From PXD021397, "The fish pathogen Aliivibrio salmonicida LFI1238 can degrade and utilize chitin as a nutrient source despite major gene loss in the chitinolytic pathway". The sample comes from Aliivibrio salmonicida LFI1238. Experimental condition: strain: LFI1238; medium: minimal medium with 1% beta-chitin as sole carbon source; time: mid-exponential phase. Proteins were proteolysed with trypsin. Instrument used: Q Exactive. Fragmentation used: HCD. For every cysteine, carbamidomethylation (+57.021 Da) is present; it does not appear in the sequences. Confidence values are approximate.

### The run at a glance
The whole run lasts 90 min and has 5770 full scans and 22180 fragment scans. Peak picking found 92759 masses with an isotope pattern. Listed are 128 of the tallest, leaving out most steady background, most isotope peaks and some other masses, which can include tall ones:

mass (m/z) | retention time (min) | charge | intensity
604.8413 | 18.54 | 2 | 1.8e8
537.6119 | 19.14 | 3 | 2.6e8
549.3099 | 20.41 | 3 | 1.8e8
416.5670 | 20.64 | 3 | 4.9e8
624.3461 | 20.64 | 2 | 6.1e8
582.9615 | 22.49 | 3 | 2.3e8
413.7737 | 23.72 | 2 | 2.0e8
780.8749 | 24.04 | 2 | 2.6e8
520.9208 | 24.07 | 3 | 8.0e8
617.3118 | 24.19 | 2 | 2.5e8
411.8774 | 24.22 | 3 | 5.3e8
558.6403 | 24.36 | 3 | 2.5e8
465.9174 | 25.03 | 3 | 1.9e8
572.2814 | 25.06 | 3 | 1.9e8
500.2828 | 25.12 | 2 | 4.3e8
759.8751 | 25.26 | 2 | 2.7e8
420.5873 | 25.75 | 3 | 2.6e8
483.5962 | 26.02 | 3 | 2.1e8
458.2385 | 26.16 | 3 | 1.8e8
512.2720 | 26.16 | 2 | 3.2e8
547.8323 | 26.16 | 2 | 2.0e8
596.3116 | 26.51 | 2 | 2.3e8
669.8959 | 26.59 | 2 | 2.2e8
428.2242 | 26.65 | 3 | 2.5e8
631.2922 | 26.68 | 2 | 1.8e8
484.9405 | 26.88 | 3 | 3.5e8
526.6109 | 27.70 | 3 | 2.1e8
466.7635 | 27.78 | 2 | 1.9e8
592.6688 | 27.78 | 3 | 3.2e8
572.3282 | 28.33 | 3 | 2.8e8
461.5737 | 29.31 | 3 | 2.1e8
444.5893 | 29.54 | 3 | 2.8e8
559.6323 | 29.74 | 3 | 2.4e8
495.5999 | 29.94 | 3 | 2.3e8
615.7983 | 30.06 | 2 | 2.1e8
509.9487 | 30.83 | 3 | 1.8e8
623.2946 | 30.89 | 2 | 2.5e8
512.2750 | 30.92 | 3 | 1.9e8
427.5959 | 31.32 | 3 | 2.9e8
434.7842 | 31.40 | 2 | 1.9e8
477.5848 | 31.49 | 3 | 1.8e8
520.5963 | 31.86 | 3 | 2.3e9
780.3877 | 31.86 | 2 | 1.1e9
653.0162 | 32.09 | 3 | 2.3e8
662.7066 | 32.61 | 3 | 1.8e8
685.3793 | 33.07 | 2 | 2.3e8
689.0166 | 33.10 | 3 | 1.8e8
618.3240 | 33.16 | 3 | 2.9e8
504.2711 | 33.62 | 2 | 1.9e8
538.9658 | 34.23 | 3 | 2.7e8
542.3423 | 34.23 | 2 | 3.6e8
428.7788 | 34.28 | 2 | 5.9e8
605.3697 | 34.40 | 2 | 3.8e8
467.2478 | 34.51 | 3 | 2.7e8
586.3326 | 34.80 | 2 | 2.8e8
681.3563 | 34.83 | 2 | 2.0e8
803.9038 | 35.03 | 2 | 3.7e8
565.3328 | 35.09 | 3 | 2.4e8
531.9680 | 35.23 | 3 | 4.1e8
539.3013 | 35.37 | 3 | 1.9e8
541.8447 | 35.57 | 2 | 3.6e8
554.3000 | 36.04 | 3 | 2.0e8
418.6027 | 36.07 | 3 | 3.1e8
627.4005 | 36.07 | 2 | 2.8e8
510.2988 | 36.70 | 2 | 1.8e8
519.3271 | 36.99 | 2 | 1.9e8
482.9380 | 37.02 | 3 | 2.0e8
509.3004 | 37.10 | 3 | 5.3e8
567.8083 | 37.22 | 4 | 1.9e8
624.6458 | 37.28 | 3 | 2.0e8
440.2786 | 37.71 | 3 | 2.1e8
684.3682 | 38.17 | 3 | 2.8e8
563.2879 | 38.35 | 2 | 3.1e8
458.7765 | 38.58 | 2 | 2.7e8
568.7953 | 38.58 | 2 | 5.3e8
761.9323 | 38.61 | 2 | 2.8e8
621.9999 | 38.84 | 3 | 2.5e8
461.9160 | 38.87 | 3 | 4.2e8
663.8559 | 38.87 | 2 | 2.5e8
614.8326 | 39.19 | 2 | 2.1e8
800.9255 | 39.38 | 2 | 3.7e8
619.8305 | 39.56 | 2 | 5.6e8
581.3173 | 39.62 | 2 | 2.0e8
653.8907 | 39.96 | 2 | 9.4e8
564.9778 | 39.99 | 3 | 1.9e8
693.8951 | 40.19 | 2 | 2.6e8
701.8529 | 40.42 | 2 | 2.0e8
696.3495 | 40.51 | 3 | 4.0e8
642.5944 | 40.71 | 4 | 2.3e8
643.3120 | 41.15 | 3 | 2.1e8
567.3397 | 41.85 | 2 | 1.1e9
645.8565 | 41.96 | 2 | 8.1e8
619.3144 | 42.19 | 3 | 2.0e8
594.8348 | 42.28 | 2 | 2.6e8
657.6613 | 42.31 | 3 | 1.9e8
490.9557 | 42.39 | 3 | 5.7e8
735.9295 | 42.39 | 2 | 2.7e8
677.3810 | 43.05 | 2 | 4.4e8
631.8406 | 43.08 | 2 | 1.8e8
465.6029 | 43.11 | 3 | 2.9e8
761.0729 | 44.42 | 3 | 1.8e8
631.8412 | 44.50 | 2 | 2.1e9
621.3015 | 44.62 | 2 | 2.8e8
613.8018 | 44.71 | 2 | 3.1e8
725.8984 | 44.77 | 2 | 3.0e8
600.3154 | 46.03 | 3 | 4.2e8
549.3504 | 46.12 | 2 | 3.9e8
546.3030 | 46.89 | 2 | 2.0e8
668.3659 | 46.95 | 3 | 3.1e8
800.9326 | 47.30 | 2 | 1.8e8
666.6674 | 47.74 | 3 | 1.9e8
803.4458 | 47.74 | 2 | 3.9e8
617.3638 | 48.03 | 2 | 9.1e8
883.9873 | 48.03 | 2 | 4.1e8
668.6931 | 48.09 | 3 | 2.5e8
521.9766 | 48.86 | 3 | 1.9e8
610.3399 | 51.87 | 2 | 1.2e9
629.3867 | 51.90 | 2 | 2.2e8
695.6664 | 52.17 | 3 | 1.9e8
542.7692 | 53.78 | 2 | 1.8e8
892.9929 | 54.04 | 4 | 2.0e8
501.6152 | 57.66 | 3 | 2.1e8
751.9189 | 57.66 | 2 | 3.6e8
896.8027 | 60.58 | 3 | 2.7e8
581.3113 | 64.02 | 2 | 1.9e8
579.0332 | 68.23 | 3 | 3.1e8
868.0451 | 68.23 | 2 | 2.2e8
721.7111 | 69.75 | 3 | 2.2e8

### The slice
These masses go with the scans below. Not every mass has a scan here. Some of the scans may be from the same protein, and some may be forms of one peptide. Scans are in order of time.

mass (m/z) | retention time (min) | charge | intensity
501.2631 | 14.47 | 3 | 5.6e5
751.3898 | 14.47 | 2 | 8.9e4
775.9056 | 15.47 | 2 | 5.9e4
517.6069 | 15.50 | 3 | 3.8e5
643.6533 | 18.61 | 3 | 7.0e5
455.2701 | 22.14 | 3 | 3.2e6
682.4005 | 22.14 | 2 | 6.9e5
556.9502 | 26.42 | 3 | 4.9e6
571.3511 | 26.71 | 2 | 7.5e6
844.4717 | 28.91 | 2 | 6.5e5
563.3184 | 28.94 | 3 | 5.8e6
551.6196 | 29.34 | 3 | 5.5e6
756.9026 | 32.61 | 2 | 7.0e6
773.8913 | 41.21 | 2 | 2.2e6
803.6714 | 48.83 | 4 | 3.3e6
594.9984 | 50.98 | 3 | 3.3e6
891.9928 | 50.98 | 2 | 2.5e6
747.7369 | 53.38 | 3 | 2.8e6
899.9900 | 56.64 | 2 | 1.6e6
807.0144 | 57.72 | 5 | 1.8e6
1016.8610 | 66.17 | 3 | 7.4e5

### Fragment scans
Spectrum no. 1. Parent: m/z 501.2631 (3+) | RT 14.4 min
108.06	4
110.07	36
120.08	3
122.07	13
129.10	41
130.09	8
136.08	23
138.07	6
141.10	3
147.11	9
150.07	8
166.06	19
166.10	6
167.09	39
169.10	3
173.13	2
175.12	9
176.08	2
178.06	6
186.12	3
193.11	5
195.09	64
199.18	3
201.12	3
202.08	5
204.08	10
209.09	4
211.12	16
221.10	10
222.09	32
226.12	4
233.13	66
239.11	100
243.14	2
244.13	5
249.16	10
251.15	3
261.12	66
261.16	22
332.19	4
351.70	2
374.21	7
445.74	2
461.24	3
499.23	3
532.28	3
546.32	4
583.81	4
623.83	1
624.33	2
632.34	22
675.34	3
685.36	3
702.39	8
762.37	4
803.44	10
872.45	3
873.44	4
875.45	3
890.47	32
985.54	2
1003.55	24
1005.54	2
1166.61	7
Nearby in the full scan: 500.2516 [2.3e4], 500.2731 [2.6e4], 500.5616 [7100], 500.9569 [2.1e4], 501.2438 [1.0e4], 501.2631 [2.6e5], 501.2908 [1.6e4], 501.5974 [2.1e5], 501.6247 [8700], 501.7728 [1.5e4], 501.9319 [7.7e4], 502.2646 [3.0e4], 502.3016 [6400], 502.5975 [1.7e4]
Likeliest peptide: THPYISTGLRDNK
How sure: 99%
Protein: Diaminopimelate decarboxylase (lysA, B6EP84)
Assignments:
108.06	4	n/a
110.07	36	Imm-H
120.08	3	n/a
122.07	13	n/a
129.10	41	y1-H2O
130.09	8	y1-NH3
136.08	23	Imm-Y
138.07	6	n/a
141.10	3	n/a
147.11	9	y1
150.07	8	n/a
166.06	19	n/a
166.10	6	n/a
167.09	39	n/a
169.10	3	n/a
173.13	2	int. IS-CO
175.12	9	n/a
176.08	2	n/a
178.06	6	n/a
186.12	3	n/a
193.11	5	n/a
195.09	64	n/a
199.18	3	n/a
201.12	3	int. IS
202.08	5	n/a
204.08	10	n/a
209.09	4	n/a
211.12	16	a2
221.10	10	b2-H2O
222.09	32	n/a
226.12	4	n/a
233.13	66	int. PY-CO
239.11	100	b2
243.14	2	y2-H2O
244.13	5	y2-NH3
249.16	10	n/a
251.15	3	n/a
261.12	66	int. PY
261.16	22	y2
332.19	4	n/a
351.70	2	y6^2
374.21	7	int. PYI
445.74	2	y8^2
461.24	3	int. PYIS
499.23	3	b4
532.28	3	y4
546.32	4	n/a
583.81	4	y10^2
623.83	1	y11-NH3^2
624.33	2	y11-NH3^2 13C
632.34	22	y11^2
675.34	3	n/a
685.36	3	y6-NH3
702.39	8	y6
762.37	4	n/a
803.44	10	y7
872.45	3	y8-H2O
873.44	4	y8-NH3
875.45	3	n/a
890.47	32	y8
985.54	2	y9-H2O
1003.55	24	y9
1005.54	2	n/a
1166.61	7	y10

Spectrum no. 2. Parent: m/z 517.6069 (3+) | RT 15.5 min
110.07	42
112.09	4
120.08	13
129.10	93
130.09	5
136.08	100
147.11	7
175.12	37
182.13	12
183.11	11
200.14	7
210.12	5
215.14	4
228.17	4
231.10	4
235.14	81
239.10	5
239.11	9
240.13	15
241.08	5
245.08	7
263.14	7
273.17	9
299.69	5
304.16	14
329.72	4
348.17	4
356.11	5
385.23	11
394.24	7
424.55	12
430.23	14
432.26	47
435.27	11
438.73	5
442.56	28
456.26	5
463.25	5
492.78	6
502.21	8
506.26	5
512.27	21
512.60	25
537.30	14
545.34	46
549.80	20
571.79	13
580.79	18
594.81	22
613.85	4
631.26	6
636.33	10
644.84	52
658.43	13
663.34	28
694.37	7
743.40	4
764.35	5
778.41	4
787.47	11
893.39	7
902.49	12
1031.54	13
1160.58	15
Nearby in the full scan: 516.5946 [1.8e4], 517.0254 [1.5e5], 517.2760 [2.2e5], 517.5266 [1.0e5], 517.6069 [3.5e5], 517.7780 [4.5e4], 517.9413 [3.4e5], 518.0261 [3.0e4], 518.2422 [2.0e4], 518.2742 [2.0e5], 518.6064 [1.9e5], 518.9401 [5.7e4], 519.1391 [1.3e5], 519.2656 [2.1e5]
Likeliest peptide: YVKEEDEIIKER
How sure: 99%
Protein: ATP-dependent RNA helicase SrmB (srmB, B6EMW4)
Assignments:
110.07	42	n/a
112.09	4	Imm-R-NH3
120.08	13	n/a
129.10	93	n/a
130.09	5	n/a
136.08	100	Imm-Y
147.11	7	n/a
175.12	37	y1
182.13	12	n/a
183.11	11	n/a
200.14	7	n/a
210.12	5	n/a
215.14	4	n/a
228.17	4	int. VK
231.10	4	n/a
235.14	81	a2
239.10	5	n/a
239.11	9	n/a
240.13	15	n/a
241.08	5	n/a
245.08	7	int. ED
263.14	7	b2
273.17	9	y4^2
299.69	5	n/a
304.16	14	y2
329.72	4	y5^2
348.17	4	n/a
356.11	5	n/a
385.23	11	y6-H2O^2
394.24	7	y6^2
424.55	12	n/a
430.23	14	y10^3
432.26	47	y3
435.27	11	n/a
438.73	5	n/a
442.56	28	n/a
456.26	5	n/a
463.25	5	y11^3
492.78	6	n/a
502.21	8	int. KEED
506.26	5	n/a
512.27	21	n/a
512.60	25	n/a
537.30	14	n/a
545.34	46	y4
549.80	20	n/a
571.79	13	y9-H2O^2
580.79	18	y9^2
594.81	22	n/a
613.85	4	n/a
631.26	6	n/a
636.33	10	y10-NH3^2
644.84	52	y10^2
658.43	13	y5
663.34	28	n/a
694.37	7	y11^2
743.40	4	n/a
764.35	5	b6
778.41	4	n/a
787.47	11	y6
893.39	7	b7
902.49	12	y7
1031.54	13	y8
1160.58	15	y9

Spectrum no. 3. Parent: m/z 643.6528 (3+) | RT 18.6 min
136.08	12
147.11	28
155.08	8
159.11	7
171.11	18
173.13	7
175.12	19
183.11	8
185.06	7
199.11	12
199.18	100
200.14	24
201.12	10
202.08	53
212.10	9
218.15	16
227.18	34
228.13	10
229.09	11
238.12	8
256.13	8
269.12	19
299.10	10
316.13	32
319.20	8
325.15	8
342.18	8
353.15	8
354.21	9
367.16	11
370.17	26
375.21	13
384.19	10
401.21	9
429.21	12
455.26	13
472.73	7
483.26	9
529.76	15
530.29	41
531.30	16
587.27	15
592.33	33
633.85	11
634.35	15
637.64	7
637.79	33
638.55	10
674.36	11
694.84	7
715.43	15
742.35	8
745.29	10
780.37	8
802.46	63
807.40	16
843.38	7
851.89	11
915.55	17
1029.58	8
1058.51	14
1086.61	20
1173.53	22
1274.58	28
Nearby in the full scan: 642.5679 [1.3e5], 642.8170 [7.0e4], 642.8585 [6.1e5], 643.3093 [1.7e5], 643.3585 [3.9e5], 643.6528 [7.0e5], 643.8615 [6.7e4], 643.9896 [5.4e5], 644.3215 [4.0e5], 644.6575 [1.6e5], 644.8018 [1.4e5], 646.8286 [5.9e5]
Likeliest peptide: GNAVSLIEAHDQKMMER
How sure: 90%
Protein: ATP-dependent RNA helicase SrmB (srmB, B6EMW4)
Assignments:
136.08	12	n/a
147.11	28	n/a
155.08	8	n/a
159.11	7	n/a
171.11	18	n/a
173.13	7	n/a
175.12	19	y1
183.11	8	n/a
185.06	7	n/a
199.11	12	n/a
199.18	100	n/a
200.14	24	n/a
201.12	10	n/a
202.08	53	n/a
212.10	9	n/a
218.15	16	n/a
227.18	34	n/a
228.13	10	n/a
229.09	11	n/a
238.12	8	n/a
256.13	8	n/a
269.12	19	n/a
299.10	10	n/a
316.13	32	n/a
319.20	8	n/a
325.15	8	b4-NH3
342.18	8	b4
353.15	8	n/a
354.21	9	n/a
367.16	11	n/a
370.17	26	n/a
375.21	13	n/a
384.19	10	n/a
401.21	9	a5
429.21	12	b5
455.26	13	n/a
472.73	7	n/a
483.26	9	n/a
529.76	15	n/a
530.29	41	n/a
531.30	16	n/a
587.27	15	n/a
592.33	33	n/a
633.85	11	n/a
634.35	15	n/a
637.64	7	n/a
637.79	33	n/a
638.55	10	n/a
674.36	11	n/a
694.84	7	n/a
715.43	15	n/a
742.35	8	y12-NH3^2
745.29	10	n/a
780.37	8	n/a
802.46	63	n/a
807.40	16	n/a
843.38	7	n/a
851.89	11	n/a
915.55	17	n/a
1029.58	8	n/a
1058.51	14	n/a
1086.61	20	n/a
1173.53	22	n/a
1274.58	28	n/a

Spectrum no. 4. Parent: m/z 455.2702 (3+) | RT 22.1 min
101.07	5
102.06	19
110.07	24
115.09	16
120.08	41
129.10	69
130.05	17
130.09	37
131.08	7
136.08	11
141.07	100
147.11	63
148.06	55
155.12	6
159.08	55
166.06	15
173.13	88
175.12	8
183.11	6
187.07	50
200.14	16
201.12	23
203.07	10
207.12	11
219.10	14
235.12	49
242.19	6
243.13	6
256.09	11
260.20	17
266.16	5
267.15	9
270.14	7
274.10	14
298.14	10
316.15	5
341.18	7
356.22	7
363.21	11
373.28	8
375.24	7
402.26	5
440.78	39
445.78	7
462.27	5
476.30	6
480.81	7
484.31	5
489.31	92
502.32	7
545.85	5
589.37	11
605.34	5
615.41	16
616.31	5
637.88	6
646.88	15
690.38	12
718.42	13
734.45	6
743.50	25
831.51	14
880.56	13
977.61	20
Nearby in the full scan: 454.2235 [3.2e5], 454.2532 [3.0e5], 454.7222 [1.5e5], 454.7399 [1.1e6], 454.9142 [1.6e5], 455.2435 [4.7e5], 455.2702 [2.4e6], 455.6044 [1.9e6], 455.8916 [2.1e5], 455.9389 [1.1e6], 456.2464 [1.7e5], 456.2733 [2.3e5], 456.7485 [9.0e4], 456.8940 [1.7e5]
Likeliest peptide: ADSLPHKIELLK
How sure: 99%
Protein: ATP-dependent RNA helicase SrmB (srmB, B6EMW4)
Assignments:
101.07	5	n/a
102.06	19	Imm-E
110.07	24	Imm-H
115.09	16	n/a
120.08	41	n/a
129.10	69	y1-H2O
130.05	17	n/a
130.09	37	y1-NH3
131.08	7	n/a
136.08	11	n/a
141.07	100	n/a
147.11	63	y1
148.06	55	n/a
155.12	6	n/a
159.08	55	a2
166.06	15	n/a
173.13	88	int. SL-CO
175.12	8	n/a
183.11	6	int. SL-H2O
187.07	50	b2
200.14	16	n/a
201.12	23	int. SL
203.07	10	int. DS
207.12	11	int. PH-CO
219.10	14	n/a
235.12	49	int. PH
242.19	6	y2-H2O
243.13	6	int. IE
256.09	11	b3-H2O
260.20	17	y2
266.16	5	int. HK
267.15	9	n/a
270.14	7	n/a
274.10	14	b3
298.14	10	int. DSL-H2O
316.15	5	int. DSL
341.18	7	n/a
356.22	7	int. IEL
363.21	11	int. PHK
373.28	8	y3
375.24	7	n/a
402.26	5	n/a
440.78	39	y7^2
445.78	7	n/a
462.27	5	n/a
476.30	6	int. LPHK
480.81	7	n/a
484.31	5	y4-H2O
489.31	92	y8^2
502.32	7	y4
545.85	5	y9^2
589.37	11	y10^2
605.34	5	int. PHKIE
615.41	16	y5
616.31	5	n/a
637.88	6	y11-H2O^2
646.88	15	y11^2
690.38	12	n/a
718.42	13	int. PHKIEL
734.45	6	n/a
743.50	25	y6
831.51	14	n/a
880.56	13	y7
977.61	20	y8

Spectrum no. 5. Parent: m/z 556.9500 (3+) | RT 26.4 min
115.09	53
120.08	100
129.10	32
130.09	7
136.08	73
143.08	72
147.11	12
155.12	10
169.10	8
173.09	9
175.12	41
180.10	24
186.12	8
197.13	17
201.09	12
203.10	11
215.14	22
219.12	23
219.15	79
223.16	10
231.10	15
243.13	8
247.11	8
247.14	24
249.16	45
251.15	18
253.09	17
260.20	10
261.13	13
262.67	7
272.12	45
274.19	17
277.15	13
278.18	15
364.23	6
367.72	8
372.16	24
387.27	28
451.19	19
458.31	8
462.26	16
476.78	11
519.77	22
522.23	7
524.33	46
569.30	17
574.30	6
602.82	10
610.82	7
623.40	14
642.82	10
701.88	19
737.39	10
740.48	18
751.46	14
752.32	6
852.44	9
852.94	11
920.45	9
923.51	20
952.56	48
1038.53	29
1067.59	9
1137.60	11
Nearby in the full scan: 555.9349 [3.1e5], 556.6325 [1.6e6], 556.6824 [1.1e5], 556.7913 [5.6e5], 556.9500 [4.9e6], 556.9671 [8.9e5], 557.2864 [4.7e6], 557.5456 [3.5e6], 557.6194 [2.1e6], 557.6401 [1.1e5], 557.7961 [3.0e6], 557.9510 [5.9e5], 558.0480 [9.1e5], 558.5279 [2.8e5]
Likeliest peptide: AAEIM[+15.9949]VDGDQVHLVR
How sure: 99%
Protein: Diaminopimelate decarboxylase (lysA, B6EP84)
Assignments:
115.09	53	a2
120.08	100	n/a
129.10	32	n/a
130.09	7	n/a
136.08	73	n/a
143.08	72	b2
147.11	12	n/a
155.12	10	n/a
169.10	8	n/a
173.09	9	n/a
175.12	41	y1
180.10	24	n/a
186.12	8	n/a
197.13	17	n/a
201.09	12	n/a
203.10	11	n/a
215.14	22	n/a
219.12	23	n/a
219.15	79	n/a
223.16	10	n/a
231.10	15	n/a
243.13	8	n/a
247.11	8	n/a
247.14	24	n/a
249.16	45	n/a
251.15	18	n/a
253.09	17	n/a
260.20	10	n/a
261.13	13	n/a
262.67	7	y4^2
272.12	45	b3
274.19	17	y2
277.15	13	n/a
278.18	15	n/a
364.23	6	n/a
367.72	8	y6-NH3^2
372.16	24	n/a
387.27	28	y3
451.19	19	n/a
458.31	8	n/a
462.26	16	y8^2
476.78	11	n/a
519.77	22	y9^2
522.23	7	n/a
524.33	46	y4
569.30	17	y10^2
574.30	6	n/a
602.82	10	n/a
610.82	7	y11-CH4SO^2
623.40	14	y5
642.82	10	y11^2
701.88	19	n/a
737.39	10	n/a
740.48	18	n/a
751.46	14	y6
752.32	6	n/a
852.44	9	n/a
852.94	11	n/a
920.45	9	n/a
923.51	20	y8
952.56	48	n/a
1038.53	29	y9
1067.59	9	n/a
1137.60	11	y10
Probable co-eluting peptide: FVYLTEAPTHDPDGKPAVIR (4+, m/z 557.29): 247.14 is b2, 458.31 is y4, 740.48 is y7, 952.56 is y9, 1067.59 is y10

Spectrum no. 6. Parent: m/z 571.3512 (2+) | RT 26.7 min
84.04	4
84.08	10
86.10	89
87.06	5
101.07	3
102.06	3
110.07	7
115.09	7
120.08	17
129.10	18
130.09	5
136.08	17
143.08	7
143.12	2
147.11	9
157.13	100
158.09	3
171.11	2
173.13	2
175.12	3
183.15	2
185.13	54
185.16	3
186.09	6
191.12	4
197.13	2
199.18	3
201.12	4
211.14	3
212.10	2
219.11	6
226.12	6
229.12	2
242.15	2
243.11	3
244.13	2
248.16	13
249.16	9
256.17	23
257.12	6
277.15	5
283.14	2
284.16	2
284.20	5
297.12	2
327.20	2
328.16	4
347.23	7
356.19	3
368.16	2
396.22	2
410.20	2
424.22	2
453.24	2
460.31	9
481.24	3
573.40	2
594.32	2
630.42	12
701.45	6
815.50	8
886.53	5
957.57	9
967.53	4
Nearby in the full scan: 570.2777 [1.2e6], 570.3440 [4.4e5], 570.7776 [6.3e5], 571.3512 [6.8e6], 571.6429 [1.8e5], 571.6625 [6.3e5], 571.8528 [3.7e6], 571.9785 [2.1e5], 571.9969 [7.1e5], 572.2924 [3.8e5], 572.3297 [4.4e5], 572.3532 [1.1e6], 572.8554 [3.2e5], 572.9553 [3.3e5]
Likeliest peptide: AIAANAGILVTK
How sure: 99%
Protein: Diaminopimelate decarboxylase (lysA, B6EP84)
Assignments:
84.04	4	n/a
84.08	10	Imm-K-NH3
86.10	89	Imm-L/I
87.06	5	Imm-N
101.07	3	n/a
102.06	3	n/a
110.07	7	n/a
115.09	7	int. AA-CO
120.08	17	n/a
129.10	18	y1-H2O
130.09	5	y1-NH3
136.08	17	n/a
143.08	7	int. AA
143.12	2	int. GI-CO
147.11	9	y1
157.13	100	a2
158.09	3	int. AN-CO
171.11	2	int. GI
173.13	2	int. VT-CO
175.12	3	n/a
183.15	2	n/a
185.13	54	b2
185.16	3	n/a
186.09	6	int. AN
191.12	4	n/a
197.13	2	n/a
199.18	3	n/a
201.12	4	int. VT
211.14	3	n/a
212.10	2	n/a
219.11	6	n/a
226.12	6	n/a
229.12	2	n/a
242.15	2	int. AGI
243.11	3	int. NAG
244.13	2	n/a
248.16	13	y2
249.16	9	n/a
256.17	23	b3
257.12	6	int. AAN
277.15	5	n/a
283.14	2	n/a
284.16	2	n/a
284.20	5	int. GIL
297.12	2	n/a
327.20	2	b4
328.16	4	int. AANA
347.23	7	y3
356.19	3	int. NAGI
368.16	2	n/a
396.22	2	n/a
410.20	2	n/a
424.22	2	b5-NH3
453.24	2	n/a
460.31	9	y4
481.24	3	n/a
573.40	2	y5
594.32	2	n/a
630.42	12	y6
701.45	6	y7
815.50	8	y8
886.53	5	y9
957.57	9	y10
967.53	4	n/a

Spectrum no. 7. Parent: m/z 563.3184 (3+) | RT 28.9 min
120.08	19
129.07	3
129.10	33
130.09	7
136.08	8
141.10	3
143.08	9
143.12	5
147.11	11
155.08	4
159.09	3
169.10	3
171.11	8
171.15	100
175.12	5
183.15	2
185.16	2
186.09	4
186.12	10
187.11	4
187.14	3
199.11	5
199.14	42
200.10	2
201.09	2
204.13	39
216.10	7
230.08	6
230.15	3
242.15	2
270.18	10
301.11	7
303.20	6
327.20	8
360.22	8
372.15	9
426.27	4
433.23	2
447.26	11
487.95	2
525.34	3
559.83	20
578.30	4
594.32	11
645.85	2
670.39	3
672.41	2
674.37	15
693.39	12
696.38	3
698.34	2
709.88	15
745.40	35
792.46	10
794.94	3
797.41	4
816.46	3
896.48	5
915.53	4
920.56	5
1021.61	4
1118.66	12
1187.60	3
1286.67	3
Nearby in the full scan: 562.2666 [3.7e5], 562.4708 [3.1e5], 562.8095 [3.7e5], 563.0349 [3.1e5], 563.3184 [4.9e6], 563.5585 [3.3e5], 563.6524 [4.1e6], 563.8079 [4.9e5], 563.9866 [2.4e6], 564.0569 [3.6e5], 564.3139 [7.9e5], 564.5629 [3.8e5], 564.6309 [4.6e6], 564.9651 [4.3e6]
Likeliest peptide: VVAAGGDPTKVVFSGVGK
How sure: 99%
Protein: Diaminopimelate decarboxylase (lysA, B6EP84)
Assignments:
120.08	19	Imm-F
129.07	3	int. AG
129.10	33	y1-H2O
130.09	7	y1-NH3
136.08	8	n/a
141.10	3	n/a
143.08	9	int. AA
143.12	5	int. VA-CO
147.11	11	y1
155.08	4	n/a
159.09	3	n/a
169.10	3	n/a
171.11	8	int. VA
171.15	100	a2
175.12	5	n/a
183.15	2	n/a
185.16	2	n/a
186.09	4	int. AGG
186.12	10	y2-H2O
187.11	4	y2-NH3
187.14	3	n/a
199.11	5	int. PT
199.14	42	b2
200.10	2	int. AAG
201.09	2	n/a
204.13	39	y2
216.10	7	n/a
230.08	6	int. GGD
230.15	3	int. TK
242.15	2	int. VAA
270.18	10	b3
301.11	7	int. AGGD
303.20	6	y3
327.20	8	int. PTK
360.22	8	y4
372.15	9	n/a
426.27	4	int. PTKV
433.23	2	n/a
447.26	11	y5
487.95	2	n/a
525.34	3	int. PTKVV
559.83	20	y11^2
578.30	4	n/a
594.32	11	y6
645.85	2	y13^2
670.39	3	n/a
672.41	2	int. PTKVVF
674.37	15	y14^2
693.39	12	y7
696.38	3	n/a
698.34	2	n/a
709.88	15	y15^2
745.40	35	y16^2
792.46	10	y8
794.94	3	y17^2
797.41	4	n/a
816.46	3	n/a
896.48	5	b10
915.53	4	n/a
920.56	5	y9
1021.61	4	y10
1118.66	12	y11
1187.60	3	n/a
1286.67	3	n/a

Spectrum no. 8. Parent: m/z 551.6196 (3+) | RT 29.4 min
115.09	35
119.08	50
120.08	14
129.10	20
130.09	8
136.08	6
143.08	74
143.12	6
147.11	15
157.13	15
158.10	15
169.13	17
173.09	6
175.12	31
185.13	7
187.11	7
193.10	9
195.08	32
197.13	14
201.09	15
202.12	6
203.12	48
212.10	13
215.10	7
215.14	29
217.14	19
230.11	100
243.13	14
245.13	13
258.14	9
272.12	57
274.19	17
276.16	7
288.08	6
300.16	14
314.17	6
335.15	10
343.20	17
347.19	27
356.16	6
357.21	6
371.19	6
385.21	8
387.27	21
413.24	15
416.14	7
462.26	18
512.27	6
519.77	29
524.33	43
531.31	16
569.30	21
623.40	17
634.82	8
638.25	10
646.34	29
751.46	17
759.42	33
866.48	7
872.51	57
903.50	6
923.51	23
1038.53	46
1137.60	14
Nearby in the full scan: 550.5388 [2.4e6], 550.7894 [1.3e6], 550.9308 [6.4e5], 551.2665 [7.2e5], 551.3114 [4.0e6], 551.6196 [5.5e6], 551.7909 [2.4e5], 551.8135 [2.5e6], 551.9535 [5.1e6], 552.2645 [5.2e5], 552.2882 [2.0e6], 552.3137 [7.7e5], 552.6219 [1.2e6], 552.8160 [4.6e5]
Against scan 5, this peptide measures about 15.99 Da lighter. Shared peaks include that scan's y5, y6, y8, y8^2, y9, y9^2, y10 and y10^2. Shifted by that mass, divided by the ion's charge: scan 5's y11^2 to 634.82.
Likeliest peptide: AAEIMVDGDQVHLVR
How sure: 99%
Protein: Diaminopimelate decarboxylase (lysA, B6EP84)
Assignments:
115.09	35	a2
119.08	50	n/a
120.08	14	n/a
129.10	20	n/a
130.09	8	n/a
136.08	6	n/a
143.08	74	b2
143.12	6	n/a
147.11	15	n/a
157.13	15	n/a
158.10	15	n/a
169.13	17	n/a
173.09	6	n/a
175.12	31	y1
185.13	7	n/a
187.11	7	n/a
193.10	9	n/a
195.08	32	n/a
197.13	14	n/a
201.09	15	n/a
202.12	6	n/a
203.12	48	n/a
212.10	13	n/a
215.10	7	n/a
215.14	29	n/a
217.14	19	n/a
230.11	100	n/a
243.13	14	n/a
245.13	13	n/a
258.14	9	n/a
272.12	57	b3
274.19	17	y2
276.16	7	n/a
288.08	6	int. DGD
300.16	14	n/a
314.17	6	int. AEI
335.15	10	n/a
343.20	17	n/a
347.19	27	n/a
356.16	6	n/a
357.21	6	a4
371.19	6	n/a
385.21	8	b4
387.27	21	y3
413.24	15	n/a
416.14	7	int. DGDQ
462.26	18	y8^2
512.27	6	n/a
519.77	29	y9^2
524.33	43	y4
531.31	16	n/a
569.30	21	y10^2
623.40	17	y5
634.82	8	y11^2
638.25	10	n/a
646.34	29	n/a
751.46	17	y6
759.42	33	n/a
866.48	7	y7
872.51	57	n/a
903.50	6	n/a
923.51	23	y8
1038.53	46	y9
1137.60	14	y10
Probable co-eluting peptide: TQLIDAIAEK (2+, m/z 551.31): 147.11 is y1, 230.11 is b2, 276.16 is y2, 343.20 is b3, 347.19 is y3, 531.31 is y5, 646.34 is y6, 759.42 is y7, 872.51 is y8

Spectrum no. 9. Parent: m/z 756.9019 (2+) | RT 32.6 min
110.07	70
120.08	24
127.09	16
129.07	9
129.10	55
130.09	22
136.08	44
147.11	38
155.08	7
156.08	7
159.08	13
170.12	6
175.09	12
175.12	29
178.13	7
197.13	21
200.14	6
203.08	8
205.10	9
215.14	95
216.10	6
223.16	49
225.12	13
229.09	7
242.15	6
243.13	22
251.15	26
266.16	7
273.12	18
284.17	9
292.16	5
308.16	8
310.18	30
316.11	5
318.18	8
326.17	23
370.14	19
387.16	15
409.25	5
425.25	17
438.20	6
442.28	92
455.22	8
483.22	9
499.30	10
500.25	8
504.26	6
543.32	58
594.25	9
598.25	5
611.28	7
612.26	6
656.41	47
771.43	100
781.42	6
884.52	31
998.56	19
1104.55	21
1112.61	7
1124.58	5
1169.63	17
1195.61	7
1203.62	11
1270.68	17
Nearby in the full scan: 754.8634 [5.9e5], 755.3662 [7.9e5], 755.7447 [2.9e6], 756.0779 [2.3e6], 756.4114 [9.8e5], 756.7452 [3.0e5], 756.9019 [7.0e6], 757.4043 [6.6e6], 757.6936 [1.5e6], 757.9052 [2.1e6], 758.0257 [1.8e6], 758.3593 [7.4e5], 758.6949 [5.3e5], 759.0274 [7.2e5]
Likeliest peptide: FGIAFDRAPEVYK
How sure: 90%
Protein: Diaminopimelate decarboxylase (lysA, B6EP84)
Assignments:
110.07	70	n/a
120.08	24	Imm-F
127.09	16	n/a
129.07	9	n/a
129.10	55	y1-H2O
130.09	22	y1-NH3
136.08	44	Imm-Y
147.11	38	y1
155.08	7	n/a
156.08	7	n/a
159.08	13	n/a
170.12	6	n/a
175.09	12	n/a
175.12	29	n/a
178.13	7	n/a
197.13	21	n/a
200.14	6	n/a
203.08	8	n/a
205.10	9	b2
215.14	95	n/a
216.10	6	n/a
223.16	49	n/a
225.12	13	n/a
229.09	7	n/a
242.15	6	n/a
243.13	22	n/a
251.15	26	n/a
266.16	7	n/a
273.12	18	n/a
284.17	9	n/a
292.16	5	y2-H2O
308.16	8	n/a
310.18	30	y2
316.11	5	n/a
318.18	8	b3
326.17	23	n/a
370.14	19	n/a
387.16	15	n/a
409.25	5	y3
425.25	17	n/a
438.20	6	n/a
442.28	92	n/a
455.22	8	n/a
483.22	9	n/a
499.30	10	n/a
500.25	8	n/a
504.26	6	n/a
543.32	58	n/a
594.25	9	n/a
598.25	5	n/a
611.28	7	n/a
612.26	6	n/a
656.41	47	n/a
771.43	100	n/a
781.42	6	n/a
884.52	31	n/a
998.56	19	n/a
1104.55	21	b10
1112.61	7	n/a
1124.58	5	y9
1169.63	17	n/a
1195.61	7	y10
1203.62	11	b11
1270.68	17	n/a

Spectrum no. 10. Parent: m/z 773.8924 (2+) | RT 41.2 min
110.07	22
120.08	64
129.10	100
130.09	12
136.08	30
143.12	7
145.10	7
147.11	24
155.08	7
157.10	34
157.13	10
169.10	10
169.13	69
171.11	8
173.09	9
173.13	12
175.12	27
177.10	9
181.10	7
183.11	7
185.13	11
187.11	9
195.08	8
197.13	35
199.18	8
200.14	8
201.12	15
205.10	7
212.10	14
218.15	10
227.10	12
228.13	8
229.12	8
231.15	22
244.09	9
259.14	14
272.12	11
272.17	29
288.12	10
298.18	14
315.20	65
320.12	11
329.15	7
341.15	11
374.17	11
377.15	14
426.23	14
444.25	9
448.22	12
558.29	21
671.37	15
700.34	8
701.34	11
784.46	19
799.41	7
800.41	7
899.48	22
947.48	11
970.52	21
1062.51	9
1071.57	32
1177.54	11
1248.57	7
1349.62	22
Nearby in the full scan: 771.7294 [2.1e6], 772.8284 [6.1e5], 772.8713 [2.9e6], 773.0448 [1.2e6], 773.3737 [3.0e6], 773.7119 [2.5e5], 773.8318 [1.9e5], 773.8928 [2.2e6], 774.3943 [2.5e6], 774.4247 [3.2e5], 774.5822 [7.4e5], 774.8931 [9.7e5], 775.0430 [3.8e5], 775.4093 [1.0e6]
Likeliest peptide: GVDGFTADLLNEPAK
How sure: 99%
Protein: ATP-dependent RNA helicase SrmB (srmB, B6EMW4)
Assignments:
110.07	22	n/a
120.08	64	Imm-F
129.10	100	a2
130.09	12	y1-NH3
136.08	30	n/a
143.12	7	n/a
145.10	7	int. TA-CO
147.11	24	y1
155.08	7	int. TA-H2O
157.10	34	b2
157.13	10	n/a
169.10	10	int. PA
169.13	69	n/a
171.11	8	n/a
173.09	9	int. TA
173.13	12	n/a
175.12	27	n/a
177.10	9	int. GF-CO
181.10	7	n/a
183.11	7	n/a
185.13	11	n/a
187.11	9	n/a
195.08	8	n/a
197.13	35	n/a
199.18	8	n/a
200.14	8	y2-H2O
201.12	15	y2-NH3
205.10	7	int. GF
212.10	14	n/a
218.15	10	y2
227.10	12	int. EP
228.13	8	int. LN
229.12	8	int. DL
231.15	22	n/a
244.09	9	int. NE
259.14	14	n/a
272.12	11	b3
272.17	29	n/a
288.12	10	int. TAD
298.18	14	y3-NH3
315.20	65	y3
320.12	11	int. DGF
329.15	7	b4
341.15	11	int. NEP
374.17	11	n/a
377.15	14	n/a
426.23	14	y4-H2O
444.25	9	y4
448.22	12	n/a
558.29	21	y5
671.37	15	y6
700.34	8	n/a
701.34	11	n/a
784.46	19	y7
799.41	7	n/a
800.41	7	n/a
899.48	22	y8
947.48	11	n/a
970.52	21	y9
1062.51	9	n/a
1071.57	32	y10
1177.54	11	n/a
1248.57	7	n/a
1349.62	22	n/a

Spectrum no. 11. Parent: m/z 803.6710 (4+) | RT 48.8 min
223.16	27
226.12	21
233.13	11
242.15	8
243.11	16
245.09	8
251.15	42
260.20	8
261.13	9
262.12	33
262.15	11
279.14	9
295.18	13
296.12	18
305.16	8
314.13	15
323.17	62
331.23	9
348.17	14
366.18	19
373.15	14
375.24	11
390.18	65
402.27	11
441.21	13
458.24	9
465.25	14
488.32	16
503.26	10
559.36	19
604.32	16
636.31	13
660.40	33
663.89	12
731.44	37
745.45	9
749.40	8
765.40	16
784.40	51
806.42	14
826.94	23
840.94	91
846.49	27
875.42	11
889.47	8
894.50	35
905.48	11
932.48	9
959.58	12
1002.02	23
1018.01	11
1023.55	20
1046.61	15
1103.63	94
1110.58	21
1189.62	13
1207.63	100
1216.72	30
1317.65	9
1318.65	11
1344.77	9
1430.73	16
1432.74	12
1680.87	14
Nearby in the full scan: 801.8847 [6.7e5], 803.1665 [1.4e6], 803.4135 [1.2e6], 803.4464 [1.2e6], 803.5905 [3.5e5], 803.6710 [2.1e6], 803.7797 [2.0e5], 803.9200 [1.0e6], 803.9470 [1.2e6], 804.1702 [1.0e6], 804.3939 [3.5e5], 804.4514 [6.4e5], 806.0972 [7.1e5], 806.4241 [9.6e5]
Likeliest peptide: HLDVGGGLGVVYRDELPPQPSEYATALLSR with an M+2 precursor
How sure: 99%
Protein: Diaminopimelate decarboxylase (lysA, B6EP84)
Assignments:
223.16	27	a2
226.12	21	int. PQ
233.13	11	n/a
242.15	8	n/a
243.11	16	n/a
245.09	8	n/a
251.15	42	b2
260.20	8	n/a
261.13	9	n/a
262.12	33	n/a
262.15	11	y2
279.14	9	n/a
295.18	13	n/a
296.12	18	int. PSE-H2O
305.16	8	n/a
314.13	15	int. PSE
323.17	62	int. PPQ
331.23	9	n/a
348.17	14	b3-H2O
366.18	19	b3
373.15	14	n/a
375.24	11	y3
390.18	65	n/a
402.27	11	n/a
441.21	13	n/a
458.24	9	n/a
465.25	14	b4
488.32	16	y4
503.26	10	n/a
559.36	19	y5
604.32	16	y11^2
636.31	13	b7
660.40	33	y6
663.89	12	n/a
731.44	37	y7
745.45	9	n/a
749.40	8	b8
765.40	16	y14^2
784.40	51	b15^2
806.42	14	b9
826.94	23	n/a
840.94	91	b16^2
846.49	27	n/a
875.42	11	n/a
889.47	8	b17^2
894.50	35	y8
905.48	11	b10
932.48	9	n/a
959.58	12	n/a
1002.02	23	b19^2
1018.01	11	n/a
1023.55	20	y9
1046.61	15	n/a
1103.63	94	n/a
1110.58	21	y10
1189.62	13	y11-H2O
1207.63	100	y11
1216.72	30	n/a
1317.65	9	b25-NH3^2
1318.65	11	n/a
1344.77	9	n/a
1430.73	16	n/a
1432.74	12	y13
1680.87	14	b16

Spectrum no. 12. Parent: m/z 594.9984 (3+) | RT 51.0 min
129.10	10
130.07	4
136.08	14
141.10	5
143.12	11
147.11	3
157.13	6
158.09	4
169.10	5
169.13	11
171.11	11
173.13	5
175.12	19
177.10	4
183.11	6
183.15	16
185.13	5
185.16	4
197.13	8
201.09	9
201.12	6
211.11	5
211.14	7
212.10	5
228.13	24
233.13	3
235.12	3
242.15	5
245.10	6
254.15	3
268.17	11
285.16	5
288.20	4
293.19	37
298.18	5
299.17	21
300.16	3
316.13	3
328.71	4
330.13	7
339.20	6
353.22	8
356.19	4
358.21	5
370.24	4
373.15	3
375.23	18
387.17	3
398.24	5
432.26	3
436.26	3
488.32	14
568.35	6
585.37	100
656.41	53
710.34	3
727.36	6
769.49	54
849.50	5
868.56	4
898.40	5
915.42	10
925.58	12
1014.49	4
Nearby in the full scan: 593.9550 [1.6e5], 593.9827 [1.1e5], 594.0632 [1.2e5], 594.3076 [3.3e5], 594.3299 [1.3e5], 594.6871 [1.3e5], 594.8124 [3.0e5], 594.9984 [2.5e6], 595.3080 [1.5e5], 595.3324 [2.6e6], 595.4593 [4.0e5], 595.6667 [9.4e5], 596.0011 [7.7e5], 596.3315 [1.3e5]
Likeliest peptide: LNAVAEEMGVIAPISLR
How sure: 99%
Protein: Diaminopimelate decarboxylase (lysA, B6EP84)
Assignments:
129.10	10	n/a
130.07	4	n/a
136.08	14	n/a
141.10	5	int. AP-CO
143.12	11	int. AV-CO
147.11	3	n/a
157.13	6	int. IA-CO
158.09	4	y1-NH3
169.10	5	int. AP
169.13	11	n/a
171.11	11	int. AV
173.13	5	int. IS-CO
175.12	19	y1
177.10	4	n/a
183.11	6	int. IS-H2O
183.15	16	int. PI-CO
185.13	5	int. IA
185.16	4	n/a
197.13	8	n/a
201.09	9	int. AE
201.12	6	int. IS
211.11	5	b2-NH3
211.14	7	int. PI
212.10	5	n/a
228.13	24	b2
233.13	3	n/a
235.12	3	n/a
242.15	5	int. AVA
245.10	6	n/a
254.15	3	n/a
268.17	11	n/a
285.16	5	int. NAV
288.20	4	y2
293.19	37	y5^2
298.18	5	int. PIS
299.17	21	b3
300.16	3	int. VAE
316.13	3	n/a
328.71	4	y6^2
330.13	7	int. AEE
339.20	6	n/a
353.22	8	n/a
356.19	4	int. NAVA
358.21	5	y3-NH3
370.24	4	a4
373.15	3	n/a
375.23	18	y3
387.17	3	n/a
398.24	5	b4
432.26	3	n/a
436.26	3	n/a
488.32	14	y4
568.35	6	y5-NH3
585.37	100	y5
656.41	53	y6
710.34	3	b7-NH3
727.36	6	b7
769.49	54	y7
849.50	5	n/a
868.56	4	y8
898.40	5	b9-NH3
915.42	10	b9
925.58	12	y9
1014.49	4	b10

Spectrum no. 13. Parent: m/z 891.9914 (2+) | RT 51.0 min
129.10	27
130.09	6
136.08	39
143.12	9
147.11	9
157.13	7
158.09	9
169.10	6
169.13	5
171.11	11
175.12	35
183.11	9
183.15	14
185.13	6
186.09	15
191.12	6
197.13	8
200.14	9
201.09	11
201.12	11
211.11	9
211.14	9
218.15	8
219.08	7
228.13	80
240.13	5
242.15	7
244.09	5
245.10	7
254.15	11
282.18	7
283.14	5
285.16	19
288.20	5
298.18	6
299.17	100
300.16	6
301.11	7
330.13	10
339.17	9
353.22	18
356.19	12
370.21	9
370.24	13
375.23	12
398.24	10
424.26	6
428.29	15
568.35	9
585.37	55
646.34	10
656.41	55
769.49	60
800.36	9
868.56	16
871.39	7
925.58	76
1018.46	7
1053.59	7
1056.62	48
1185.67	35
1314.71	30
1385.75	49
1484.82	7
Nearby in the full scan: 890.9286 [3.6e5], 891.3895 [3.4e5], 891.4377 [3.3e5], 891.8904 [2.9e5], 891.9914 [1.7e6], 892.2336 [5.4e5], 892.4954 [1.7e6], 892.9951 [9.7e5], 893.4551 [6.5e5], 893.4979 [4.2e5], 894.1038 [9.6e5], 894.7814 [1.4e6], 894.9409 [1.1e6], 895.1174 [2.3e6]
Same neutral mass as scan 12, in a different charge state and at about the same time. Shared peaks include scan 12's y1, y2, y3, y5, y6, y7, y8 and y9.
Likeliest peptide: LNAVAEEMGVIAPISLR
How sure: 99%
Protein: Diaminopimelate decarboxylase (lysA, B6EP84)
Assignments:
129.10	27	n/a
130.09	6	n/a
136.08	39	n/a
143.12	9	int. AV-CO
147.11	9	n/a
157.13	7	int. IA-CO
158.09	9	y1-NH3
169.10	6	int. AP
169.13	5	n/a
171.11	11	int. AV
175.12	35	y1
183.11	9	int. IS-H2O
183.15	14	int. PI-CO
185.13	6	int. IA
186.09	15	int. NA
191.12	6	n/a
197.13	8	n/a
200.14	9	a2
201.09	11	int. AE
201.12	11	int. IS
211.11	9	b2-NH3
211.14	9	int. PI
218.15	8	n/a
219.08	7	n/a
228.13	80	b2
240.13	5	n/a
242.15	7	int. AVA
244.09	5	n/a
245.10	7	n/a
254.15	11	n/a
282.18	7	int. IAP
283.14	5	n/a
285.16	19	int. NAV
288.20	5	y2
298.18	6	int. PIS
299.17	100	b3
300.16	6	int. VAE
301.11	7	n/a
330.13	10	int. AEE
339.17	9	n/a
353.22	18	n/a
356.19	12	int. NAVA
370.21	9	n/a
370.24	13	a4
375.23	12	y3
398.24	10	b4
424.26	6	n/a
428.29	15	n/a
568.35	9	y5-NH3
585.37	55	y5
646.34	10	n/a
656.41	55	y6
769.49	60	y7
800.36	9	n/a
868.56	16	y8
871.39	7	n/a
925.58	76	y9
1018.46	7	n/a
1053.59	7	n/a
1056.62	48	y10
1185.67	35	y11
1314.71	30	y12
1385.75	49	y13
1484.82	7	y14

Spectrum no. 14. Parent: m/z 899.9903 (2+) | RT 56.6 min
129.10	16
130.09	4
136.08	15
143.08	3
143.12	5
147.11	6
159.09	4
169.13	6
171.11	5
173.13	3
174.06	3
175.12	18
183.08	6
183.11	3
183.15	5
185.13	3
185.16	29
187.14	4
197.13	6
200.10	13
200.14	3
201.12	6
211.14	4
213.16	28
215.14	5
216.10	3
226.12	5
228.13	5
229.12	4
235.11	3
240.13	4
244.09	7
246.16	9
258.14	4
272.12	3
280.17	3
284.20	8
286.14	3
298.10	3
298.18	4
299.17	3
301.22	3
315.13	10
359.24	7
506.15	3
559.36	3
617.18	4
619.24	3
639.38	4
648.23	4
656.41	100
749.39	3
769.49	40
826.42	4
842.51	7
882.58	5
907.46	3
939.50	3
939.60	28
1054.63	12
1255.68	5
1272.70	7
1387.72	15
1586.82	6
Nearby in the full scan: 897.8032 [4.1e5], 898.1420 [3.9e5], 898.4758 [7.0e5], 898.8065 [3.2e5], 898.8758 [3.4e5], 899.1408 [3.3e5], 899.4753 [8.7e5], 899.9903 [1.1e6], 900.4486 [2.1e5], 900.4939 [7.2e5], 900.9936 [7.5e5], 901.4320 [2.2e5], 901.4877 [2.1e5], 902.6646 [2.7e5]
Relative to scan 12, the neutral mass is about 15.99 Da heavier. Recurring here: that scan's b2, b3, y1, y6 and y7.
Likeliest peptide: LNAVAEEM[+15.9949]GVIAPISLR
How sure: 75%
Lower-ranked matches: LNAVEAEM[+15.9949]GVIAPISLR (prob. 5%)
Protein: Diaminopimelate decarboxylase (lysA, B6EP84), if the peptide is right
Assignments, taking the likeliest candidate:
129.10	16	n/a
130.09	4	n/a
136.08	15	n/a
143.08	3	n/a
143.12	5	n/a
147.11	6	n/a
159.09	4	n/a
169.13	6	n/a
171.11	5	n/a
173.13	3	n/a
174.06	3	n/a
175.12	18	y1
183.08	6	n/a
183.11	3	n/a
183.15	5	n/a
185.13	3	n/a
185.16	29	n/a
187.14	4	n/a
197.13	6	n/a
200.10	13	n/a
200.14	3	a2
201.12	6	n/a
211.14	4	n/a
213.16	28	n/a
215.14	5	n/a
216.10	3	n/a
226.12	5	n/a
228.13	5	b2
229.12	4	n/a
235.11	3	n/a
240.13	4	n/a
244.09	7	n/a
246.16	9	n/a
258.14	4	n/a
272.12	3	n/a
280.17	3	int. PIS-H2O
284.20	8	int. VIA
286.14	3	n/a
298.10	3	n/a
298.18	4	int. PIS
299.17	3	b3
301.22	3	n/a
315.13	10	n/a
359.24	7	n/a
506.15	3	n/a
559.36	3	n/a
617.18	4	n/a
619.24	3	n/a
639.38	4	y6-NH3
648.23	4	n/a
656.41	100	y6
749.39	3	n/a
769.49	40	y7
826.42	4	n/a
842.51	7	n/a
882.58	5	n/a
907.46	3	n/a
939.50	3	n/a
939.60	28	n/a
1054.63	12	n/a
1255.68	5	n/a
1272.70	7	n/a
1387.72	15	n/a
1586.82	6	n/a

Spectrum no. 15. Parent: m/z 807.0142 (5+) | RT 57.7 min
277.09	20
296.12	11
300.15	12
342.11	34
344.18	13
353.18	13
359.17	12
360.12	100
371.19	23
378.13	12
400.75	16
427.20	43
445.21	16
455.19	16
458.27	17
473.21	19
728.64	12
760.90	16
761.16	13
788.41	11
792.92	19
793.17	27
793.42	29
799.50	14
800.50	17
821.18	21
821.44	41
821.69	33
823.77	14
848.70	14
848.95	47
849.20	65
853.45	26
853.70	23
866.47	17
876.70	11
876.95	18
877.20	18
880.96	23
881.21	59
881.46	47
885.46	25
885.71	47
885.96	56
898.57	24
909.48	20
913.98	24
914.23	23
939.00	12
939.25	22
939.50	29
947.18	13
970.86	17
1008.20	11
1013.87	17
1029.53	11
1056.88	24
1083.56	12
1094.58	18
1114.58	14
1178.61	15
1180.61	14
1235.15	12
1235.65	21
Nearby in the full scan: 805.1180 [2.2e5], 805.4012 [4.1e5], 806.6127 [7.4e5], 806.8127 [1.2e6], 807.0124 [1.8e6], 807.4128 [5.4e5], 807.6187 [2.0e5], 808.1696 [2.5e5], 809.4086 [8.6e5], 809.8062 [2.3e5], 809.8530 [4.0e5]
Likeliest peptide: none found

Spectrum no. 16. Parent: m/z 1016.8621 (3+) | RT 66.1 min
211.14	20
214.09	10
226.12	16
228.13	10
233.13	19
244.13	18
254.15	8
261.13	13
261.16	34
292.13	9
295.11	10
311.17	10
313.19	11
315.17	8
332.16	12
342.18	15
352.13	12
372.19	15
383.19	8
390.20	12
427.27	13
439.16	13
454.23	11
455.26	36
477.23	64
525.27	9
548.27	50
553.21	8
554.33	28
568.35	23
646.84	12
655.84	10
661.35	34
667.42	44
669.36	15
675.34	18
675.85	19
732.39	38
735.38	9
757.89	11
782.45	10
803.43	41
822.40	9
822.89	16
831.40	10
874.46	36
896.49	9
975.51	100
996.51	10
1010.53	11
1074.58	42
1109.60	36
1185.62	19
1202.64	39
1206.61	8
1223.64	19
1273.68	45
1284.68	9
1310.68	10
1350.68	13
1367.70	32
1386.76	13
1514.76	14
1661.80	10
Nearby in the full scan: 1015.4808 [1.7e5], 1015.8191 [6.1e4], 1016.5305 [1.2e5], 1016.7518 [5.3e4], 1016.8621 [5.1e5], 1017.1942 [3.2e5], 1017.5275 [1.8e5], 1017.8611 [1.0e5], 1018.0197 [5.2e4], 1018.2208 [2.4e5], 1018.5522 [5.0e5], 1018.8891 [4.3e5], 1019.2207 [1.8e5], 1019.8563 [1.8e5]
Likeliest peptide: no peptide assigned

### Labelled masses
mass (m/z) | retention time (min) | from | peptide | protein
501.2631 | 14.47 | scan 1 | THPYISTGLRDNK | lysA
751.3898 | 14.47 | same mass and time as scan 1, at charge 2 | THPYISTGLRDNK | lysA
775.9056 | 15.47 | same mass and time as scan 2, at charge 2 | YVKEEDEIIKER | srmB
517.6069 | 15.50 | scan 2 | YVKEEDEIIKER | srmB
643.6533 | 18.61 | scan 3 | GNAVSLIEAHDQKMMER | srmB
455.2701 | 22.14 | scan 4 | ADSLPHKIELLK | srmB
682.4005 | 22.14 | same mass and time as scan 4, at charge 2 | ADSLPHKIELLK | srmB
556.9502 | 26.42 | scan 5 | AAEIM[+15.9949]VDGDQVHLVR | lysA
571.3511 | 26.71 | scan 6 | AIAANAGILVTK | lysA
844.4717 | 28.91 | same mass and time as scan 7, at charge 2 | VVAAGGDPTKVVFSGVGK | lysA
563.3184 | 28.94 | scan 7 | VVAAGGDPTKVVFSGVGK | lysA
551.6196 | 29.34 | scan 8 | AAEIMVDGDQVHLVR | lysA
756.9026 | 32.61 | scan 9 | FGIAFDRAPEVYK | lysA
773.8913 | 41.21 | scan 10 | GVDGFTADLLNEPAK | srmB
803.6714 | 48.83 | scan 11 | HLDVGGGLGVVYRDELPPQPSEYATALLSR with an M+2 precursor | lysA
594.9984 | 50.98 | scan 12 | LNAVAEEMGVIAPISLR | lysA
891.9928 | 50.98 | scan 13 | LNAVAEEMGVIAPISLR | lysA
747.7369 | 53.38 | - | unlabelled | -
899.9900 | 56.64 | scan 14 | LNAVAEEM[+15.9949]GVIAPISLR (uncertain) | lysA, if the peptide is right
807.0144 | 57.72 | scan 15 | unlabelled | -
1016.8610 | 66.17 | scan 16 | unlabelled | -

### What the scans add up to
- Scans 1, 5, 6, 7, 8, 9, 11, 12 and 13: 7 peptides of Diaminopimelate decarboxylase (lysA, B6EP84). These scans cover residues 90-107, 134-150, 159-184, 234-263, 279-290 and 386-400 of its 417 residues. Scan 14 may belong here too.
- Scans 2, 3, 4 and 10: 4 peptides of ATP-dependent RNA helicase SrmB (srmB, B6EMW4). These scans cover residues 194-208, 228-239, 344-360 and 364-375 of its 416 residues.